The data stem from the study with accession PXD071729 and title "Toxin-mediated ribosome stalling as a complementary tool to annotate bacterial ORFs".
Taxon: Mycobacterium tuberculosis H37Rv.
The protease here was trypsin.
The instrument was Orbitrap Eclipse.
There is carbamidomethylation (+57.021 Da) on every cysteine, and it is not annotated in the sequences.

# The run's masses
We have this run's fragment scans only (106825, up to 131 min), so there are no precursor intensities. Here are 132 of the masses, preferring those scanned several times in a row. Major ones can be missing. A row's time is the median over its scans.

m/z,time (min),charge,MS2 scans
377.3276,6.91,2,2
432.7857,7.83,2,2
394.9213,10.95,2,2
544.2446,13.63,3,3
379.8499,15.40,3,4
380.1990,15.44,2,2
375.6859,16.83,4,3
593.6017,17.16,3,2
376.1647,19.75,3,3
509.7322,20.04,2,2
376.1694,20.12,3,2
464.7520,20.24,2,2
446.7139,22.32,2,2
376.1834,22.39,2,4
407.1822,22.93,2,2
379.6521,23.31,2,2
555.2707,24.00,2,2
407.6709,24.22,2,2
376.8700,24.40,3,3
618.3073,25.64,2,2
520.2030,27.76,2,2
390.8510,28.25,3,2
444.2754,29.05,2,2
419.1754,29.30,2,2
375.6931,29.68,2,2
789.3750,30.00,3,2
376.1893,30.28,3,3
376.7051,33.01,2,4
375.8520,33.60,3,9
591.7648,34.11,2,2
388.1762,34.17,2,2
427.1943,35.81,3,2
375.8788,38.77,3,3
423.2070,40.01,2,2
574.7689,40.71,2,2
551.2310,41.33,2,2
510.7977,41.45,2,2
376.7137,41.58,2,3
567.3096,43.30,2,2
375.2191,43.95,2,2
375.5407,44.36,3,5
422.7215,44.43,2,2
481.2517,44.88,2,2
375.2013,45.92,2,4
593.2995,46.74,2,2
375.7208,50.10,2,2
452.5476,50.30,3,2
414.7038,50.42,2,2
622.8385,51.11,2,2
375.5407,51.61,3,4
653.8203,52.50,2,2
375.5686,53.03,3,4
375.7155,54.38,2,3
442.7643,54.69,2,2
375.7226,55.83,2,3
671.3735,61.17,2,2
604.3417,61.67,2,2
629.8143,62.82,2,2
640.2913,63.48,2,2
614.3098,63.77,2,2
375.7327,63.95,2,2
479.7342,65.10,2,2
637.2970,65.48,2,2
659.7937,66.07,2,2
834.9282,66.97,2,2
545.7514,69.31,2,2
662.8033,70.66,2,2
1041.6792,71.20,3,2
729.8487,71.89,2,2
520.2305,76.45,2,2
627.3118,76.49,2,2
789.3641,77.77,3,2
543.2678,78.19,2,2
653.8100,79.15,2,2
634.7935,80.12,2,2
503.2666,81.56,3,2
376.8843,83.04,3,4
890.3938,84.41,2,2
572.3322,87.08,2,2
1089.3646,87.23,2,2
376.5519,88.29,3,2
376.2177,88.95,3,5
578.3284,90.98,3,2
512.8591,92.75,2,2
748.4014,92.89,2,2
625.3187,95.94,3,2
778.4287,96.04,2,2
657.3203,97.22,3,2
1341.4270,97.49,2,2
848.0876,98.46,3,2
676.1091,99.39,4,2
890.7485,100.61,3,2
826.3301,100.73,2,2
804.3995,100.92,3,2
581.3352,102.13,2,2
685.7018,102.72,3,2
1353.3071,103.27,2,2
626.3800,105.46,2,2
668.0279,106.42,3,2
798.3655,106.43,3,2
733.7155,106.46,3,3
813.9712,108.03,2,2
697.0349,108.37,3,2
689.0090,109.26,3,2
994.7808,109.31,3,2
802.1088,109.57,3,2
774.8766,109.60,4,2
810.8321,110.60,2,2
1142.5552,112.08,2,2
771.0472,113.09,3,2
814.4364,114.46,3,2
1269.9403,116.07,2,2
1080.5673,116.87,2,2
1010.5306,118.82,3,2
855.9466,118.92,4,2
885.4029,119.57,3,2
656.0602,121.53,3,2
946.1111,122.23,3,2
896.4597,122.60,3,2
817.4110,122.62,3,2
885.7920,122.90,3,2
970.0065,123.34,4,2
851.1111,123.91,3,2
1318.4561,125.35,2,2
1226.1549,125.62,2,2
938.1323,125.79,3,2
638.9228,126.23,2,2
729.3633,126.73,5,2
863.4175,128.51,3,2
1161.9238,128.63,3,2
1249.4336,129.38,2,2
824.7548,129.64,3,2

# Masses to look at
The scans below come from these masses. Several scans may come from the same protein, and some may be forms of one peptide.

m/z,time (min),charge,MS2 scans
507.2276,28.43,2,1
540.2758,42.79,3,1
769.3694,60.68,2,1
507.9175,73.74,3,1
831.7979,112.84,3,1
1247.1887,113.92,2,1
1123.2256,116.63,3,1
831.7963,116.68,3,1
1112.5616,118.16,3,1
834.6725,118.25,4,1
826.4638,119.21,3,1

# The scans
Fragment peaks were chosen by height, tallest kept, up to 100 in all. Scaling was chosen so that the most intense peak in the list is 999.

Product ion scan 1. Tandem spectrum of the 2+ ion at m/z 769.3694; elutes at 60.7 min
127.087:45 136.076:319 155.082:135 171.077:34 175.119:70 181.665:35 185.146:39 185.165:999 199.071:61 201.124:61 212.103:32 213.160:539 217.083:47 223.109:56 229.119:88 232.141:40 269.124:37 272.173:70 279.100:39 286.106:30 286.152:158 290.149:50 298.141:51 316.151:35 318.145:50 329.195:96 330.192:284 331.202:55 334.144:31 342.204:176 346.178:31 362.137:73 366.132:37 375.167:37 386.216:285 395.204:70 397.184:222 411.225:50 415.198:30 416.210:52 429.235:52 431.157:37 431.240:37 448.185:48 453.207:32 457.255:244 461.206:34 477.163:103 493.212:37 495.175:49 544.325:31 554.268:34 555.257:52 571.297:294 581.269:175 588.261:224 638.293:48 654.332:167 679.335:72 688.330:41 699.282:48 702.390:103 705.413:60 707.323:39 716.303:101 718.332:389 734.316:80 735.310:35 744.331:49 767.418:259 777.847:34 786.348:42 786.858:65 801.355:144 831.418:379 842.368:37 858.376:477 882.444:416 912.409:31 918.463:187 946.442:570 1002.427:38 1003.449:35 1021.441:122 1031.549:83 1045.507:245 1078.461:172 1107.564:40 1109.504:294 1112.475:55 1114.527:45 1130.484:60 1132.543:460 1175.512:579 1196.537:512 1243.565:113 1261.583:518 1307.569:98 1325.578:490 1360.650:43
Peak labels: y1 +R at 175.119; y2 +P at 272.173; y3 +G at 329.195; y4 +G at 386.216; y5 +A at 457.255; y6 +N at 571.297; y7 +M[Oxidation] at 718.332; y8 +L at 831.418; y8^2 at 416.210; y9 +D at 946.442; y10 +Y at 1109.504; y10^2 at 555.257; y11 +S at 1196.537; y12 +E at 1325.578; b2 +IV at 213.160; b3 +E at 342.204; b4 +S at 429.235; b6 +YD at 707.323; y6-17 at 554.268; y7-64 at 654.332; y8-64 at 767.418; y9-64 at 882.444; y10-64 at 1045.507; y11-64 at 1132.543; y12-64 at 1261.583; y12-18 at 1307.569; y13-64 at 1360.650; b4-18 at 411.225; a2 at 185.165; a6 at 679.335; int. GP-28 at 127.087; int. GP at 155.082; int. ES-18 at 199.071; int. VE-28 at 201.124; int. GGP at 212.103; int. ES at 217.083; int. VE at 229.119; int. YD at 279.100; int. VES-18 at 298.141; int. VES at 316.151; int. SYD at 366.132; int. LM[Oxidation]N at 375.167; int. ESYD at 495.175; imm Y at 136.076
First choice: IVESYDLM[Oxidation]NAGGPR
Certainty: 0.99
Source protein: 3-oxoacyl-[acyl-carrier-protein] synthase 1 (kasA, P9WQD9)
Probably mixed in: QSGGYGPSPGGGQPGYGGYGEYGR/3 at m/z 769.00, with y2 at 232.141; y3 at 395.204; y5 at 581.269; b8 at 734.316; y6 at 744.331; y7 at 801.355; y8 at 858.376; b12 at 1002.427; y9 at 1021.441; y10 at 1078.461; b13 at 1130.484; y11 at 1175.512

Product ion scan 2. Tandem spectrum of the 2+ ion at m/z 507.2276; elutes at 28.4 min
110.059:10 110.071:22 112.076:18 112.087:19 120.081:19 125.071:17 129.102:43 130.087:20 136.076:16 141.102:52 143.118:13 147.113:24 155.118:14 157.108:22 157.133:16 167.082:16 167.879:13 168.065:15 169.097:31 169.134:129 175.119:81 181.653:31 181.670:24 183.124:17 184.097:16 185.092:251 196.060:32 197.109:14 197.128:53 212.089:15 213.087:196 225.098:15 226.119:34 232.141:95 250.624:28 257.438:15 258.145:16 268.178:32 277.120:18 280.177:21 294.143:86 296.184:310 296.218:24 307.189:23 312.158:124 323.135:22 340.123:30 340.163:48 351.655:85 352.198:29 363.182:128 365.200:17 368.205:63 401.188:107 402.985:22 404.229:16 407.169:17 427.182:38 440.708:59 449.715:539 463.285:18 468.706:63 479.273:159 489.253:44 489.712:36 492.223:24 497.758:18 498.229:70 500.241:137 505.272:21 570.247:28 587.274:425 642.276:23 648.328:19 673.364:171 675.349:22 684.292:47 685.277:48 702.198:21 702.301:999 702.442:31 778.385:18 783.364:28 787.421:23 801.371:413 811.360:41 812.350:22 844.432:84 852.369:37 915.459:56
Peak labels: y1 +R at 175.119; y2 +G at 232.141; y3 +M at 363.182; y4 +H at 500.241; y4^2 at 250.624; y5 +S at 587.274; y5^2 at 294.143; y6 +D at 702.301; y6^2 at 351.655; y7 +V at 801.371; y7^2 at 401.188; y8^2 +P at 449.715; b2 +DP at 213.087; b3 +V at 312.158; b4 +D at 427.182; y1-18 at 157.108; y5-17 at 570.247; y6-18 at 684.292; y6-17 at 685.277; y7-18 at 783.364; y8-18^2 at 440.708; a2 at 185.092; int. PV-28 at 169.134; int. PV at 197.128; int. SH at 225.098; imm H at 110.071; imm R-17 at 112.087
First choice: DPVDSHMGR
Certainty: 0.99
Source protein: 3-oxoacyl-[acyl-carrier-protein] synthase 1 (kasA, P9WQD9)

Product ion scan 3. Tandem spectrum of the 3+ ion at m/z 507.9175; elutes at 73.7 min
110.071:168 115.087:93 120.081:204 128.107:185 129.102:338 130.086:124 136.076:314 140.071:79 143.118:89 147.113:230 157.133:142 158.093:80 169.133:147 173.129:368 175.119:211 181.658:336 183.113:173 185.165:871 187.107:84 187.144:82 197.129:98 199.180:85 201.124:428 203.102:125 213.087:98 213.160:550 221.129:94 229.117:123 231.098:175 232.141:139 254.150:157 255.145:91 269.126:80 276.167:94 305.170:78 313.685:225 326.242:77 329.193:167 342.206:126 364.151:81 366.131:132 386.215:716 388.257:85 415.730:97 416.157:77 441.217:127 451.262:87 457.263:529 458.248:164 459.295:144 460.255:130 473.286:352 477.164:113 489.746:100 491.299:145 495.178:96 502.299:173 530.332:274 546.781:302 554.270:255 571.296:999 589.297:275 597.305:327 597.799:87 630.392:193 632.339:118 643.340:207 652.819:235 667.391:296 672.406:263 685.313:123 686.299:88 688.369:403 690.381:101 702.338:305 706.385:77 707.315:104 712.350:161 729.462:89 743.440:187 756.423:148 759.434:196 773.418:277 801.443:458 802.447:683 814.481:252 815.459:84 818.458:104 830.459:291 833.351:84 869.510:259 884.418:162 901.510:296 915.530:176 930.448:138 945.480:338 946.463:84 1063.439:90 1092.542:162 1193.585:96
Against scan 1, this peptide measures about 15.99 Da lighter. The peaks in common include scan 1's b2, b3, y1, y3, y4 and y6. Shifted by that mass: that scan's y7 to 702.338, y9 to 930.448.
Peak labels: y1 +R at 175.119; y3 +GP at 329.193; y4 +G at 386.215; y6 +NA at 571.296; y7 +M at 702.338; y9 +DL at 930.448; b2 +IV at 213.160; b3 +E at 342.206; y1-17 at 158.093; y2-17 at 255.145; y6-17 at 554.270; y7-17 at 685.313; a2 at 185.165; int. SYD at 366.131; imm Y at 136.076
First choice: IVESYDLMNAGGPR
Certainty: 0.99
Source protein: 3-oxoacyl-[acyl-carrier-protein] synthase 1 (kasA, P9WQD9)
Probably mixed in: VLLVEVEGR/2 at m/z 507.30, with y2 at 232.141; b3 at 326.242; y4 at 460.255; y5 at 589.297; y7 at 801.443

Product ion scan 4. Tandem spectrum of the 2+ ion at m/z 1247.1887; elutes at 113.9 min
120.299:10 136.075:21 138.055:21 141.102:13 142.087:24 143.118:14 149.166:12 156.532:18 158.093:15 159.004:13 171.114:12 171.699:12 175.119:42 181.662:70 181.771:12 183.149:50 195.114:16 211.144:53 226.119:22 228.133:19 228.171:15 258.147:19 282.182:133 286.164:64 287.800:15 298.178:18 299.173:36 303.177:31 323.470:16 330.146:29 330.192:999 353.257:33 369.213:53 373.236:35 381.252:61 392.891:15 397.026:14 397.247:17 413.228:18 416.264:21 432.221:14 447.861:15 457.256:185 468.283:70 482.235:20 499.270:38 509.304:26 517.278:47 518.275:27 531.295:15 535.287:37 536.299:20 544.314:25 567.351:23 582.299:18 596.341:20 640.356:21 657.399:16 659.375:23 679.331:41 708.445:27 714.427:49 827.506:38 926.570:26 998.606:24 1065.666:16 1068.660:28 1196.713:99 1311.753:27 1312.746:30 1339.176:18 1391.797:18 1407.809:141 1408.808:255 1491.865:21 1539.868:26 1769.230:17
Peak labels: y1 +R at 175.119; y3 +GA at 303.177; y4 +L at 416.264; y5 +Q at 544.314; y6 +L at 657.399; y7 +G at 714.427; y8 +I at 827.506; y9 +V at 926.570; y11 +AA at 1068.660; y13 +GA at 1196.713; y15 +PN at 1407.809; b4 at 397.247; b5 +A at 468.283; b6 +V at 567.351; y1-17 at 158.093
First choice: VSPLAVQM[Oxidation]IMPNGAAAVIGLQLGAR
Certainty: 0.55
Other possibilities: VSPLAVQMIM[Oxidation]PNGAAAVIGLQLGAR 0.40
Source protein: 3-oxoacyl-[acyl-carrier-protein] synthase 1 (kasA, P9WQD9)

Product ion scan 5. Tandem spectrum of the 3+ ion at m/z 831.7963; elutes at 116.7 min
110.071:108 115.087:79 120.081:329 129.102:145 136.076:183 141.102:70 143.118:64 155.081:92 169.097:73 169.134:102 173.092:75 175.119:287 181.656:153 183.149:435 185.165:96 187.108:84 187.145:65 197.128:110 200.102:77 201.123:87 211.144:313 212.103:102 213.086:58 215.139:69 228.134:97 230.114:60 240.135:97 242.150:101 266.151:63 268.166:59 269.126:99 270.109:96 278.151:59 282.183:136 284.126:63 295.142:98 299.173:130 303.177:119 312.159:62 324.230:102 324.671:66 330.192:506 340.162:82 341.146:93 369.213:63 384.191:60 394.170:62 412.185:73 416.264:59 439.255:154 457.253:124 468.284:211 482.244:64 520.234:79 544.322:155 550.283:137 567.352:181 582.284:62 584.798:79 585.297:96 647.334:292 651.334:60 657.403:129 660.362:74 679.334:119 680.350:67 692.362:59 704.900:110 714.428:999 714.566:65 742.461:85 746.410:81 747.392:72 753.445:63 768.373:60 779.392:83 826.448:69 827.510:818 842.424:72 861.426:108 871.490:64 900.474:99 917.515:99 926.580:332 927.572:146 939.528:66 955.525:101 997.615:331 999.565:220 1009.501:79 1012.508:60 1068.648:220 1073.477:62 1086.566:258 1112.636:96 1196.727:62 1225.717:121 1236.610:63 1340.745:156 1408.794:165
Peak labels: y1 +R at 175.119; y3 +GA at 303.177; y4 +L at 416.264; y5 +Q at 544.322; y6 +L at 657.403; y7 +G at 714.428; y8 +I at 827.510; y9 +V at 926.580; y10 +A at 997.615; y11 +A at 1068.648; y13 +GA at 1196.727; b2 +VS at 187.108; b5 +PLA at 468.284; b6 +V at 567.352; b8 +QM at 826.448; b9 +I at 939.528; b10 +M[Oxidation] at 1086.566; b2-18 at 169.097; b3-18 at 266.151; int. GAA at 200.102; int. AAV at 242.150; int. PNG at 269.126; int. PLA at 282.183; int. AVQ at 299.173; int. PNGA at 340.162; int. SPLA at 369.213
First choice: VSPLAVQMIM[Oxidation]PNGAAAVIGLQLGAR
Certainty: 0.90
Other possibilities: VSPLAVQM[Oxidation]IMPNGAAAVIGLQLGAR 0.10
Source protein: 3-oxoacyl-[acyl-carrier-protein] synthase 1 (kasA, P9WQD9)

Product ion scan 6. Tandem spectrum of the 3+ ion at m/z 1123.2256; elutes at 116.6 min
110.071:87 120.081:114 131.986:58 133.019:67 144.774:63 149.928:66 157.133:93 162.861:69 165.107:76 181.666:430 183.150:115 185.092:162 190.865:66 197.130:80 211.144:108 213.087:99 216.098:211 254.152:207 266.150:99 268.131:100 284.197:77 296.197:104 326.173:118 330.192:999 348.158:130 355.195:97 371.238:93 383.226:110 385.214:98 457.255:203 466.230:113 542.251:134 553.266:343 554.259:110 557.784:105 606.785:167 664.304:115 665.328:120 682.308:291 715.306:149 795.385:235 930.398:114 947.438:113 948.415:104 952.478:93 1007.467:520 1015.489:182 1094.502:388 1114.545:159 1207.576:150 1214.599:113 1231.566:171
Peak labels: y3 +TW[Dioxidation]K at 466.230; y4 +S at 553.266; y5 +E at 682.308; y6 +I at 795.385; y8 +PD at 1007.467; y9 +S at 1094.502; y10 +I at 1207.576; b2 +SQ at 216.098; b10 at 947.438; y2-17 at 348.158; y4-18^2 at 268.131; y5-18 at 664.304; b6-18 at 554.259; b10-17 at 930.398; int. PDI at 326.173; imm F at 120.081
First choice: SQPSTANGGFPSVVVTAVTATTSISPDIESTW[Dioxidation]K
Certainty: 0.40
Source protein: 3-oxoacyl-[acyl-carrier-protein] synthase 1 (kasA, P9WQD9), if the peptide is right

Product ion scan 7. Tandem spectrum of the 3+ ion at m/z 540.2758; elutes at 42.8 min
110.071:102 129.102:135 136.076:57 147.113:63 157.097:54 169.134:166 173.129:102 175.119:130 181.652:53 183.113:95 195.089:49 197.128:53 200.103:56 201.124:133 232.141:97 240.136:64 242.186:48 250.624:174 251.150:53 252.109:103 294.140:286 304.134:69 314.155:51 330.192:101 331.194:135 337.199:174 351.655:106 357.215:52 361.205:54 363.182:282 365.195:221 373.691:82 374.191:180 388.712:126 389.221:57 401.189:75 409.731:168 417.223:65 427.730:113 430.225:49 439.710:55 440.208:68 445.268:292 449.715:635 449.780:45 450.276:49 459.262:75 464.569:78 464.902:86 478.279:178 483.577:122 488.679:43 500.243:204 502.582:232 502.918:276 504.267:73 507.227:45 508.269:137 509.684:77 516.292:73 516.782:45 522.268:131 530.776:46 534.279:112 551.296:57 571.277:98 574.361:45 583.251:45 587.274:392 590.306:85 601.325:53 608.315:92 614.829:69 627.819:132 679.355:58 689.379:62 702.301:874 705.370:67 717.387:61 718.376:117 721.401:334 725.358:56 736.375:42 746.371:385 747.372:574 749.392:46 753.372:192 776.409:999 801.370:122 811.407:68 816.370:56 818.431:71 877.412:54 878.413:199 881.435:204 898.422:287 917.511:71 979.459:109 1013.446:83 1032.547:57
Against scan 2, the neutral mass is about 605.36 Da heavier. The peaks in common include that scan's y4^2, y5, y5^2, y6, y6^2, y7, y7^2 and y8^2. Shifted by that mass: that scan's b4 to 1032.547 (b10 here).
Peak labels: y1 +R at 175.119; y2 +G at 232.141; y3 +M at 363.182; y4 +H at 500.243; y4^2 at 250.624; y5 +S at 587.274; y5^2 at 294.140; y6 +D at 702.301; y6^2 at 351.655; y7 +V at 801.370; y7^2 at 401.189; y8 +P at 898.422; y8^2 at 449.715; y9 +D at 1013.446; y9^2 at 507.227; y10^2 +K at 571.277; y11^2 +L at 627.819; y12^3 +H at 464.569; y13^3 +G at 483.577; y14^2 +G at 753.372; y14^3 at 502.582; b4 at 365.195; b5 +L at 478.279; b7 +KD at 721.401; b7^2 at 361.205; b8^2 +P at 409.731; b9^2 +V at 459.262; b10 +D at 1032.547; b10^2 at 516.782; b10-17^2 at 508.269; a4 at 337.199; parent-18^3 at 534.279; int. PV-28 at 169.134; int. GH at 195.089; int. PV at 197.128; int. LK at 242.186; int. HL at 251.150; int. GGH at 252.109; int. LKD at 357.215; imm H at 110.071; y12^3 M+1 at 464.902; y14^3 M+1 at 502.918
First choice: IGGHLKDPVDSHMGR
Certainty: 0.99
Source protein: 3-oxoacyl-[acyl-carrier-protein] synthase 1 (kasA, P9WQD9)

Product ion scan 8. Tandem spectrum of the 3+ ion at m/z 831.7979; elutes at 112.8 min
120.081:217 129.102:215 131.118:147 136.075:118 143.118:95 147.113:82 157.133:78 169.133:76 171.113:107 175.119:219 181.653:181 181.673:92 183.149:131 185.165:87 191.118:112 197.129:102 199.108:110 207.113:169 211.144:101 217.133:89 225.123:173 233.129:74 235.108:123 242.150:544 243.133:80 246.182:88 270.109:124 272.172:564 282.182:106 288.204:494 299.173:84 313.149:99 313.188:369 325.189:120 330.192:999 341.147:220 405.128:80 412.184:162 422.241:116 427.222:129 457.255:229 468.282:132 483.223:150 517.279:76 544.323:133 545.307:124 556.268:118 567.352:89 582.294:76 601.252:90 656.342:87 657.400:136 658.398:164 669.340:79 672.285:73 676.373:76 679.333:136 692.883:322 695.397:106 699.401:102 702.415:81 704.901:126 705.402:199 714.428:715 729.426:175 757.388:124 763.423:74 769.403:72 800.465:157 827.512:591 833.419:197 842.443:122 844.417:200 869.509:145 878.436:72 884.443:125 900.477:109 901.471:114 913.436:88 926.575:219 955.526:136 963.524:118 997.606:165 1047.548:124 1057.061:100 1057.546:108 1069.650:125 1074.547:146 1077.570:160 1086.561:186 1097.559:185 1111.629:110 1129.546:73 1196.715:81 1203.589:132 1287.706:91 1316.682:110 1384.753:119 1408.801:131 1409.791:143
The same precursor as scan 5, but 4 min earlier. A modification may sit on another residue here, which would move the fragments between the two sites. Recurring here: scan 5's y1, y5, y6, y7, y8, y9, y10 and y13.
Peak labels: y1 +R at 175.119; y5 at 544.323; y6 +L at 657.400; y7 +G at 714.428; y8 +I at 827.512; y9 +V at 926.575; y10 +A at 997.606; y13 +GAA at 1196.715; b5 at 468.282; b6 +V at 567.352; b7 +Q at 695.397; b8 +M[Oxidation] at 842.443; b9 +I at 955.526; b10 +M at 1086.561
First choice: VSPLAVQM[Oxidation]IMPNGAAAVIGLQLGAR
Certainty: 0.98
Source protein: 3-oxoacyl-[acyl-carrier-protein] synthase 1 (kasA, P9WQD9)
Probably mixed in: KIIESGAIGLEPPLNYAALAADIR/3 at m/z 832.47, with y2 at 288.204; y5 at 545.307; b7 at 699.401; y7 at 729.426; y8 at 800.465; b9 at 869.509; y9 at 963.524; y10 at 1077.570; b11 at 1111.629; y12 at 1287.706; y13 at 1384.753

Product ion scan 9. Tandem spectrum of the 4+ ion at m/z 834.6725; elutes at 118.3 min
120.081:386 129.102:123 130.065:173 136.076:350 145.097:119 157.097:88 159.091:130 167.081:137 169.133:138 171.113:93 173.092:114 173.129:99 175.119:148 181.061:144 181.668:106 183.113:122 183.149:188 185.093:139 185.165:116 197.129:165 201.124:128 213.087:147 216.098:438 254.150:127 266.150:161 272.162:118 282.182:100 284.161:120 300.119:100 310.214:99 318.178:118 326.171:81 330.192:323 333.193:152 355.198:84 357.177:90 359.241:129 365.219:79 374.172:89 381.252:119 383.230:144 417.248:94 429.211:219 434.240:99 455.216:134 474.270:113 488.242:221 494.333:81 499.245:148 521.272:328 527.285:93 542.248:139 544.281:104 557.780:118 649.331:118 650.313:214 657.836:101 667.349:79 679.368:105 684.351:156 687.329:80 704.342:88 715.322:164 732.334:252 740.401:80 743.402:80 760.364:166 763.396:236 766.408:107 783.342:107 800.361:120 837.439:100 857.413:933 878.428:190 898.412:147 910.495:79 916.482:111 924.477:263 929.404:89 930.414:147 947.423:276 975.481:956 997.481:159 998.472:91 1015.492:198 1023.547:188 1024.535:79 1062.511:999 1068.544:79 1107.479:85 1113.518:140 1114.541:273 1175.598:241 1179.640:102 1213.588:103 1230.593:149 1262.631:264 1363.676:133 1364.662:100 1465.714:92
Peak labels: y2 +WK at 333.193; y3 +T at 434.240; y4 +S at 521.272; y5 +E at 650.313; y6 +I at 763.396; y7 +D at 878.428; y8 +P at 975.481; y8^2 at 488.242; y9 +S at 1062.511; y10 +I at 1175.598; y11 +S at 1262.631; y12 +T at 1363.676; b2 +SQ at 216.098; b9 at 800.361; b10 +F at 947.423; y1-18 at 129.102; b10-18 at 929.404; int. VTA-18 at 254.150; int. PSV-18 at 266.150; int. VTA at 272.162; int. PSV at 284.161; int. SPD at 300.119; int. PDI at 326.171; int. PSTA at 357.177; int. PSVV at 383.230; int. PDIE at 455.216; int. PDIES at 542.248; imm F at 120.081; imm W at 159.091
First choice: SQPSTANGGFPSVVVTAVTATTSISPDIESTWK
Certainty: 0.90
Source protein: 3-oxoacyl-[acyl-carrier-protein] synthase 1 (kasA, P9WQD9)

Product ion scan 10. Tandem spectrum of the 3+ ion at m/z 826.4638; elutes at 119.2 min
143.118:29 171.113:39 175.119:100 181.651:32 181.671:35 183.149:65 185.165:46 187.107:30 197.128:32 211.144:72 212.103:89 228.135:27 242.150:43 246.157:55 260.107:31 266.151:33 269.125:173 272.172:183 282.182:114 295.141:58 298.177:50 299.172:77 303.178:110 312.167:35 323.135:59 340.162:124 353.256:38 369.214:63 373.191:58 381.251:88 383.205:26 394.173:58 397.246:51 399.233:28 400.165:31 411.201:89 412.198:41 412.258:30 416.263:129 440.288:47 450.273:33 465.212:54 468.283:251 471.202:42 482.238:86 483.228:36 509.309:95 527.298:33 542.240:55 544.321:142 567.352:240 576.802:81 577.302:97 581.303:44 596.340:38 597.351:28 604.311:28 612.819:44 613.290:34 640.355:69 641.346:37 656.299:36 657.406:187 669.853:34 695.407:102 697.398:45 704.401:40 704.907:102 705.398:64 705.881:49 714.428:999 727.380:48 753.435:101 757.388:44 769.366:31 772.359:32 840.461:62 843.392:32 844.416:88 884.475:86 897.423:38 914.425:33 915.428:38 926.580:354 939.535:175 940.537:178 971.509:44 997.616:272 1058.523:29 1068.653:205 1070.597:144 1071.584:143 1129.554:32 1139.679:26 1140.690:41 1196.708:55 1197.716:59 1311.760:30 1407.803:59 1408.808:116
Relative to scan 5, the neutral mass is about 16.00 Da lighter. The peaks in common include that scan's y4, y5, y6, y7, y9, y10, y11 and y13.
Peak labels: y1 +R at 175.119; y2 +A at 246.157; y3 +G at 303.178; y4 +L at 416.263; y5 +Q at 544.321; y6 +L at 657.406; y7 +G at 714.428; y9 +VI at 926.580; y10 +A at 997.616; y11 +A at 1068.653; y12 +A at 1139.679; y13 +G at 1196.708; y15 +PN at 1407.803; y15^2 at 704.401; b2 +VS at 187.107; b4 +PL at 397.246; b5 +A at 468.283; b6 +V at 567.352; b7 +Q at 695.407; b9 +MI at 939.535; y4-17 at 399.233; y5-17 at 527.298; y7-17 at 697.398; b3-18 at 266.151; b5-18 at 450.273; a5 at 440.288; int. AV-28 at 143.118; int. AV at 171.113; int. PL-28 at 183.149; int. PL at 211.144; int. PN at 212.103; int. VQ at 228.135; int. LQ at 242.150; int. QM at 260.107; int. PNG at 269.125; int. PLA at 282.182; int. SPL at 298.177; int. AVQ at 299.172; int. PNGA at 340.162; int. SPLA at 369.214; int. QMI at 373.191; int. PLAV at 381.251; int. MPNG at 400.165; int. PNGAA at 411.201; int. LAVQ at 412.258; int. PNGAAA at 482.238; int. PLAVQ at 509.309; b9 M+1 at 940.537; y13 M+1 at 1197.716
First choice: VSPLAVQMIMPNGAAAVIGLQLGAR
Certainty: 0.99
Source protein: 3-oxoacyl-[acyl-carrier-protein] synthase 1 (kasA, P9WQD9)

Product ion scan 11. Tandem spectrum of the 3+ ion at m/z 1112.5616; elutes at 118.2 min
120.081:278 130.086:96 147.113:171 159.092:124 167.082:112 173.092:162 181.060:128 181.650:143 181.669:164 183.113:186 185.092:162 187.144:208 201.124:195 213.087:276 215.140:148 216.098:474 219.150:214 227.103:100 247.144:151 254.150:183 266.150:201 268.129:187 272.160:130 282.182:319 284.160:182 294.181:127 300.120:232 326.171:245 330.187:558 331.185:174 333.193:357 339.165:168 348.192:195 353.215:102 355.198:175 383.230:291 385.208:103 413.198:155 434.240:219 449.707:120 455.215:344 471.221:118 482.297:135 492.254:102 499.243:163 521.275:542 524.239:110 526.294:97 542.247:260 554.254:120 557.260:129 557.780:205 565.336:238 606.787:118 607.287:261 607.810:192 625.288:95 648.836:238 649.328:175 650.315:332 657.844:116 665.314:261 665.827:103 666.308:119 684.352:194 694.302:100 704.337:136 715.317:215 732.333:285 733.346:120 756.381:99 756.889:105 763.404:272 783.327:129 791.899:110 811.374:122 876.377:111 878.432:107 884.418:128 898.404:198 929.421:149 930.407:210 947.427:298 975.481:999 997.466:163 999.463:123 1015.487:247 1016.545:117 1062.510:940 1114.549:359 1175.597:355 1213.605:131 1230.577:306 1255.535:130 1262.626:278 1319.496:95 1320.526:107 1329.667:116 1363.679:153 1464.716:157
The same neutral mass as scan 9, in a different charge state and at about the same time. The peaks in common include scan 9's y5, y6, y7, y8, y9, y10, y11 and y12.
Peak labels: y1 +K at 147.113; y2 +W at 333.193; y3 +T at 434.240; y4 +S at 521.275; y5 +E at 650.315; y6 +I at 763.404; y7 +D at 878.432; y8 +P at 975.481; y9 +S at 1062.510; y10 +I at 1175.597; y11 +S at 1262.626; y12 +T at 1363.679; y13 +T at 1464.716; b2 +SQ at 216.098; b10 at 947.427; b13 +PSV at 1230.577; y1-17 at 130.086; b6-18 at 554.254; b9-17 at 783.327; b10-18 at 929.421; b10-17 at 930.407; int. VTA-18 at 254.150; int. PSV-18 at 266.150; int. VTA at 272.160; int. PSV at 284.160; int. SPD at 300.120; int. PDI at 326.171; int. PSVV at 383.230; int. SISP at 385.208; int. PDIE at 455.215; int. PSTAN at 471.221; int. PSVVV at 482.297; int. PDIES at 542.247; imm F at 120.081; imm W at 159.092
First choice: SQPSTANGGFPSVVVTAVTATTSISPDIESTWK
Certainty: 0.99
Source protein: 3-oxoacyl-[acyl-carrier-protein] synthase 1 (kasA, P9WQD9)

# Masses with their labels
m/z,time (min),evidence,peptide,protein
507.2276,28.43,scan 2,DPVDSHMGR,kasA
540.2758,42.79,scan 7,IGGHLKDPVDSHMGR,kasA
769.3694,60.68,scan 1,IVESYDLM[Oxidation]NAGGPR,kasA
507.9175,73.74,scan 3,IVESYDLMNAGGPR,kasA
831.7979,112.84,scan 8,VSPLAVQM[Oxidation]IMPNGAAAVIGLQLGAR,kasA
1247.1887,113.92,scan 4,VSPLAVQM[Oxidation]IMPNGAAAVIGLQLGAR (site uncertain),kasA
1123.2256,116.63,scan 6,SQPSTANGGFPSVVVTAVTATTSISPDIESTW[Dioxidation]K (only a guess),"kasA, if the peptide is right"
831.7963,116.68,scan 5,VSPLAVQMIM[Oxidation]PNGAAAVIGLQLGAR (site uncertain),kasA
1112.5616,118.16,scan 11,SQPSTANGGFPSVVVTAVTATTSISPDIESTWK,kasA
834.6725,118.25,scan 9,SQPSTANGGFPSVVVTAVTATTSISPDIESTWK,kasA
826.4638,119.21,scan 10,VSPLAVQMIMPNGAAAVIGLQLGAR,kasA

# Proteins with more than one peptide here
- Scans 1, 2, 3, 4, 5, 7, 8, 9, 10 and 11: 5 peptides of 3-oxoacyl-[acyl-carrier-protein] synthase 1 (kasA, P9WQD9). These scans cover residues 2-34, 60-74, 122-135 and 137-161 of its 416 residues. Scan 6 may belong here too.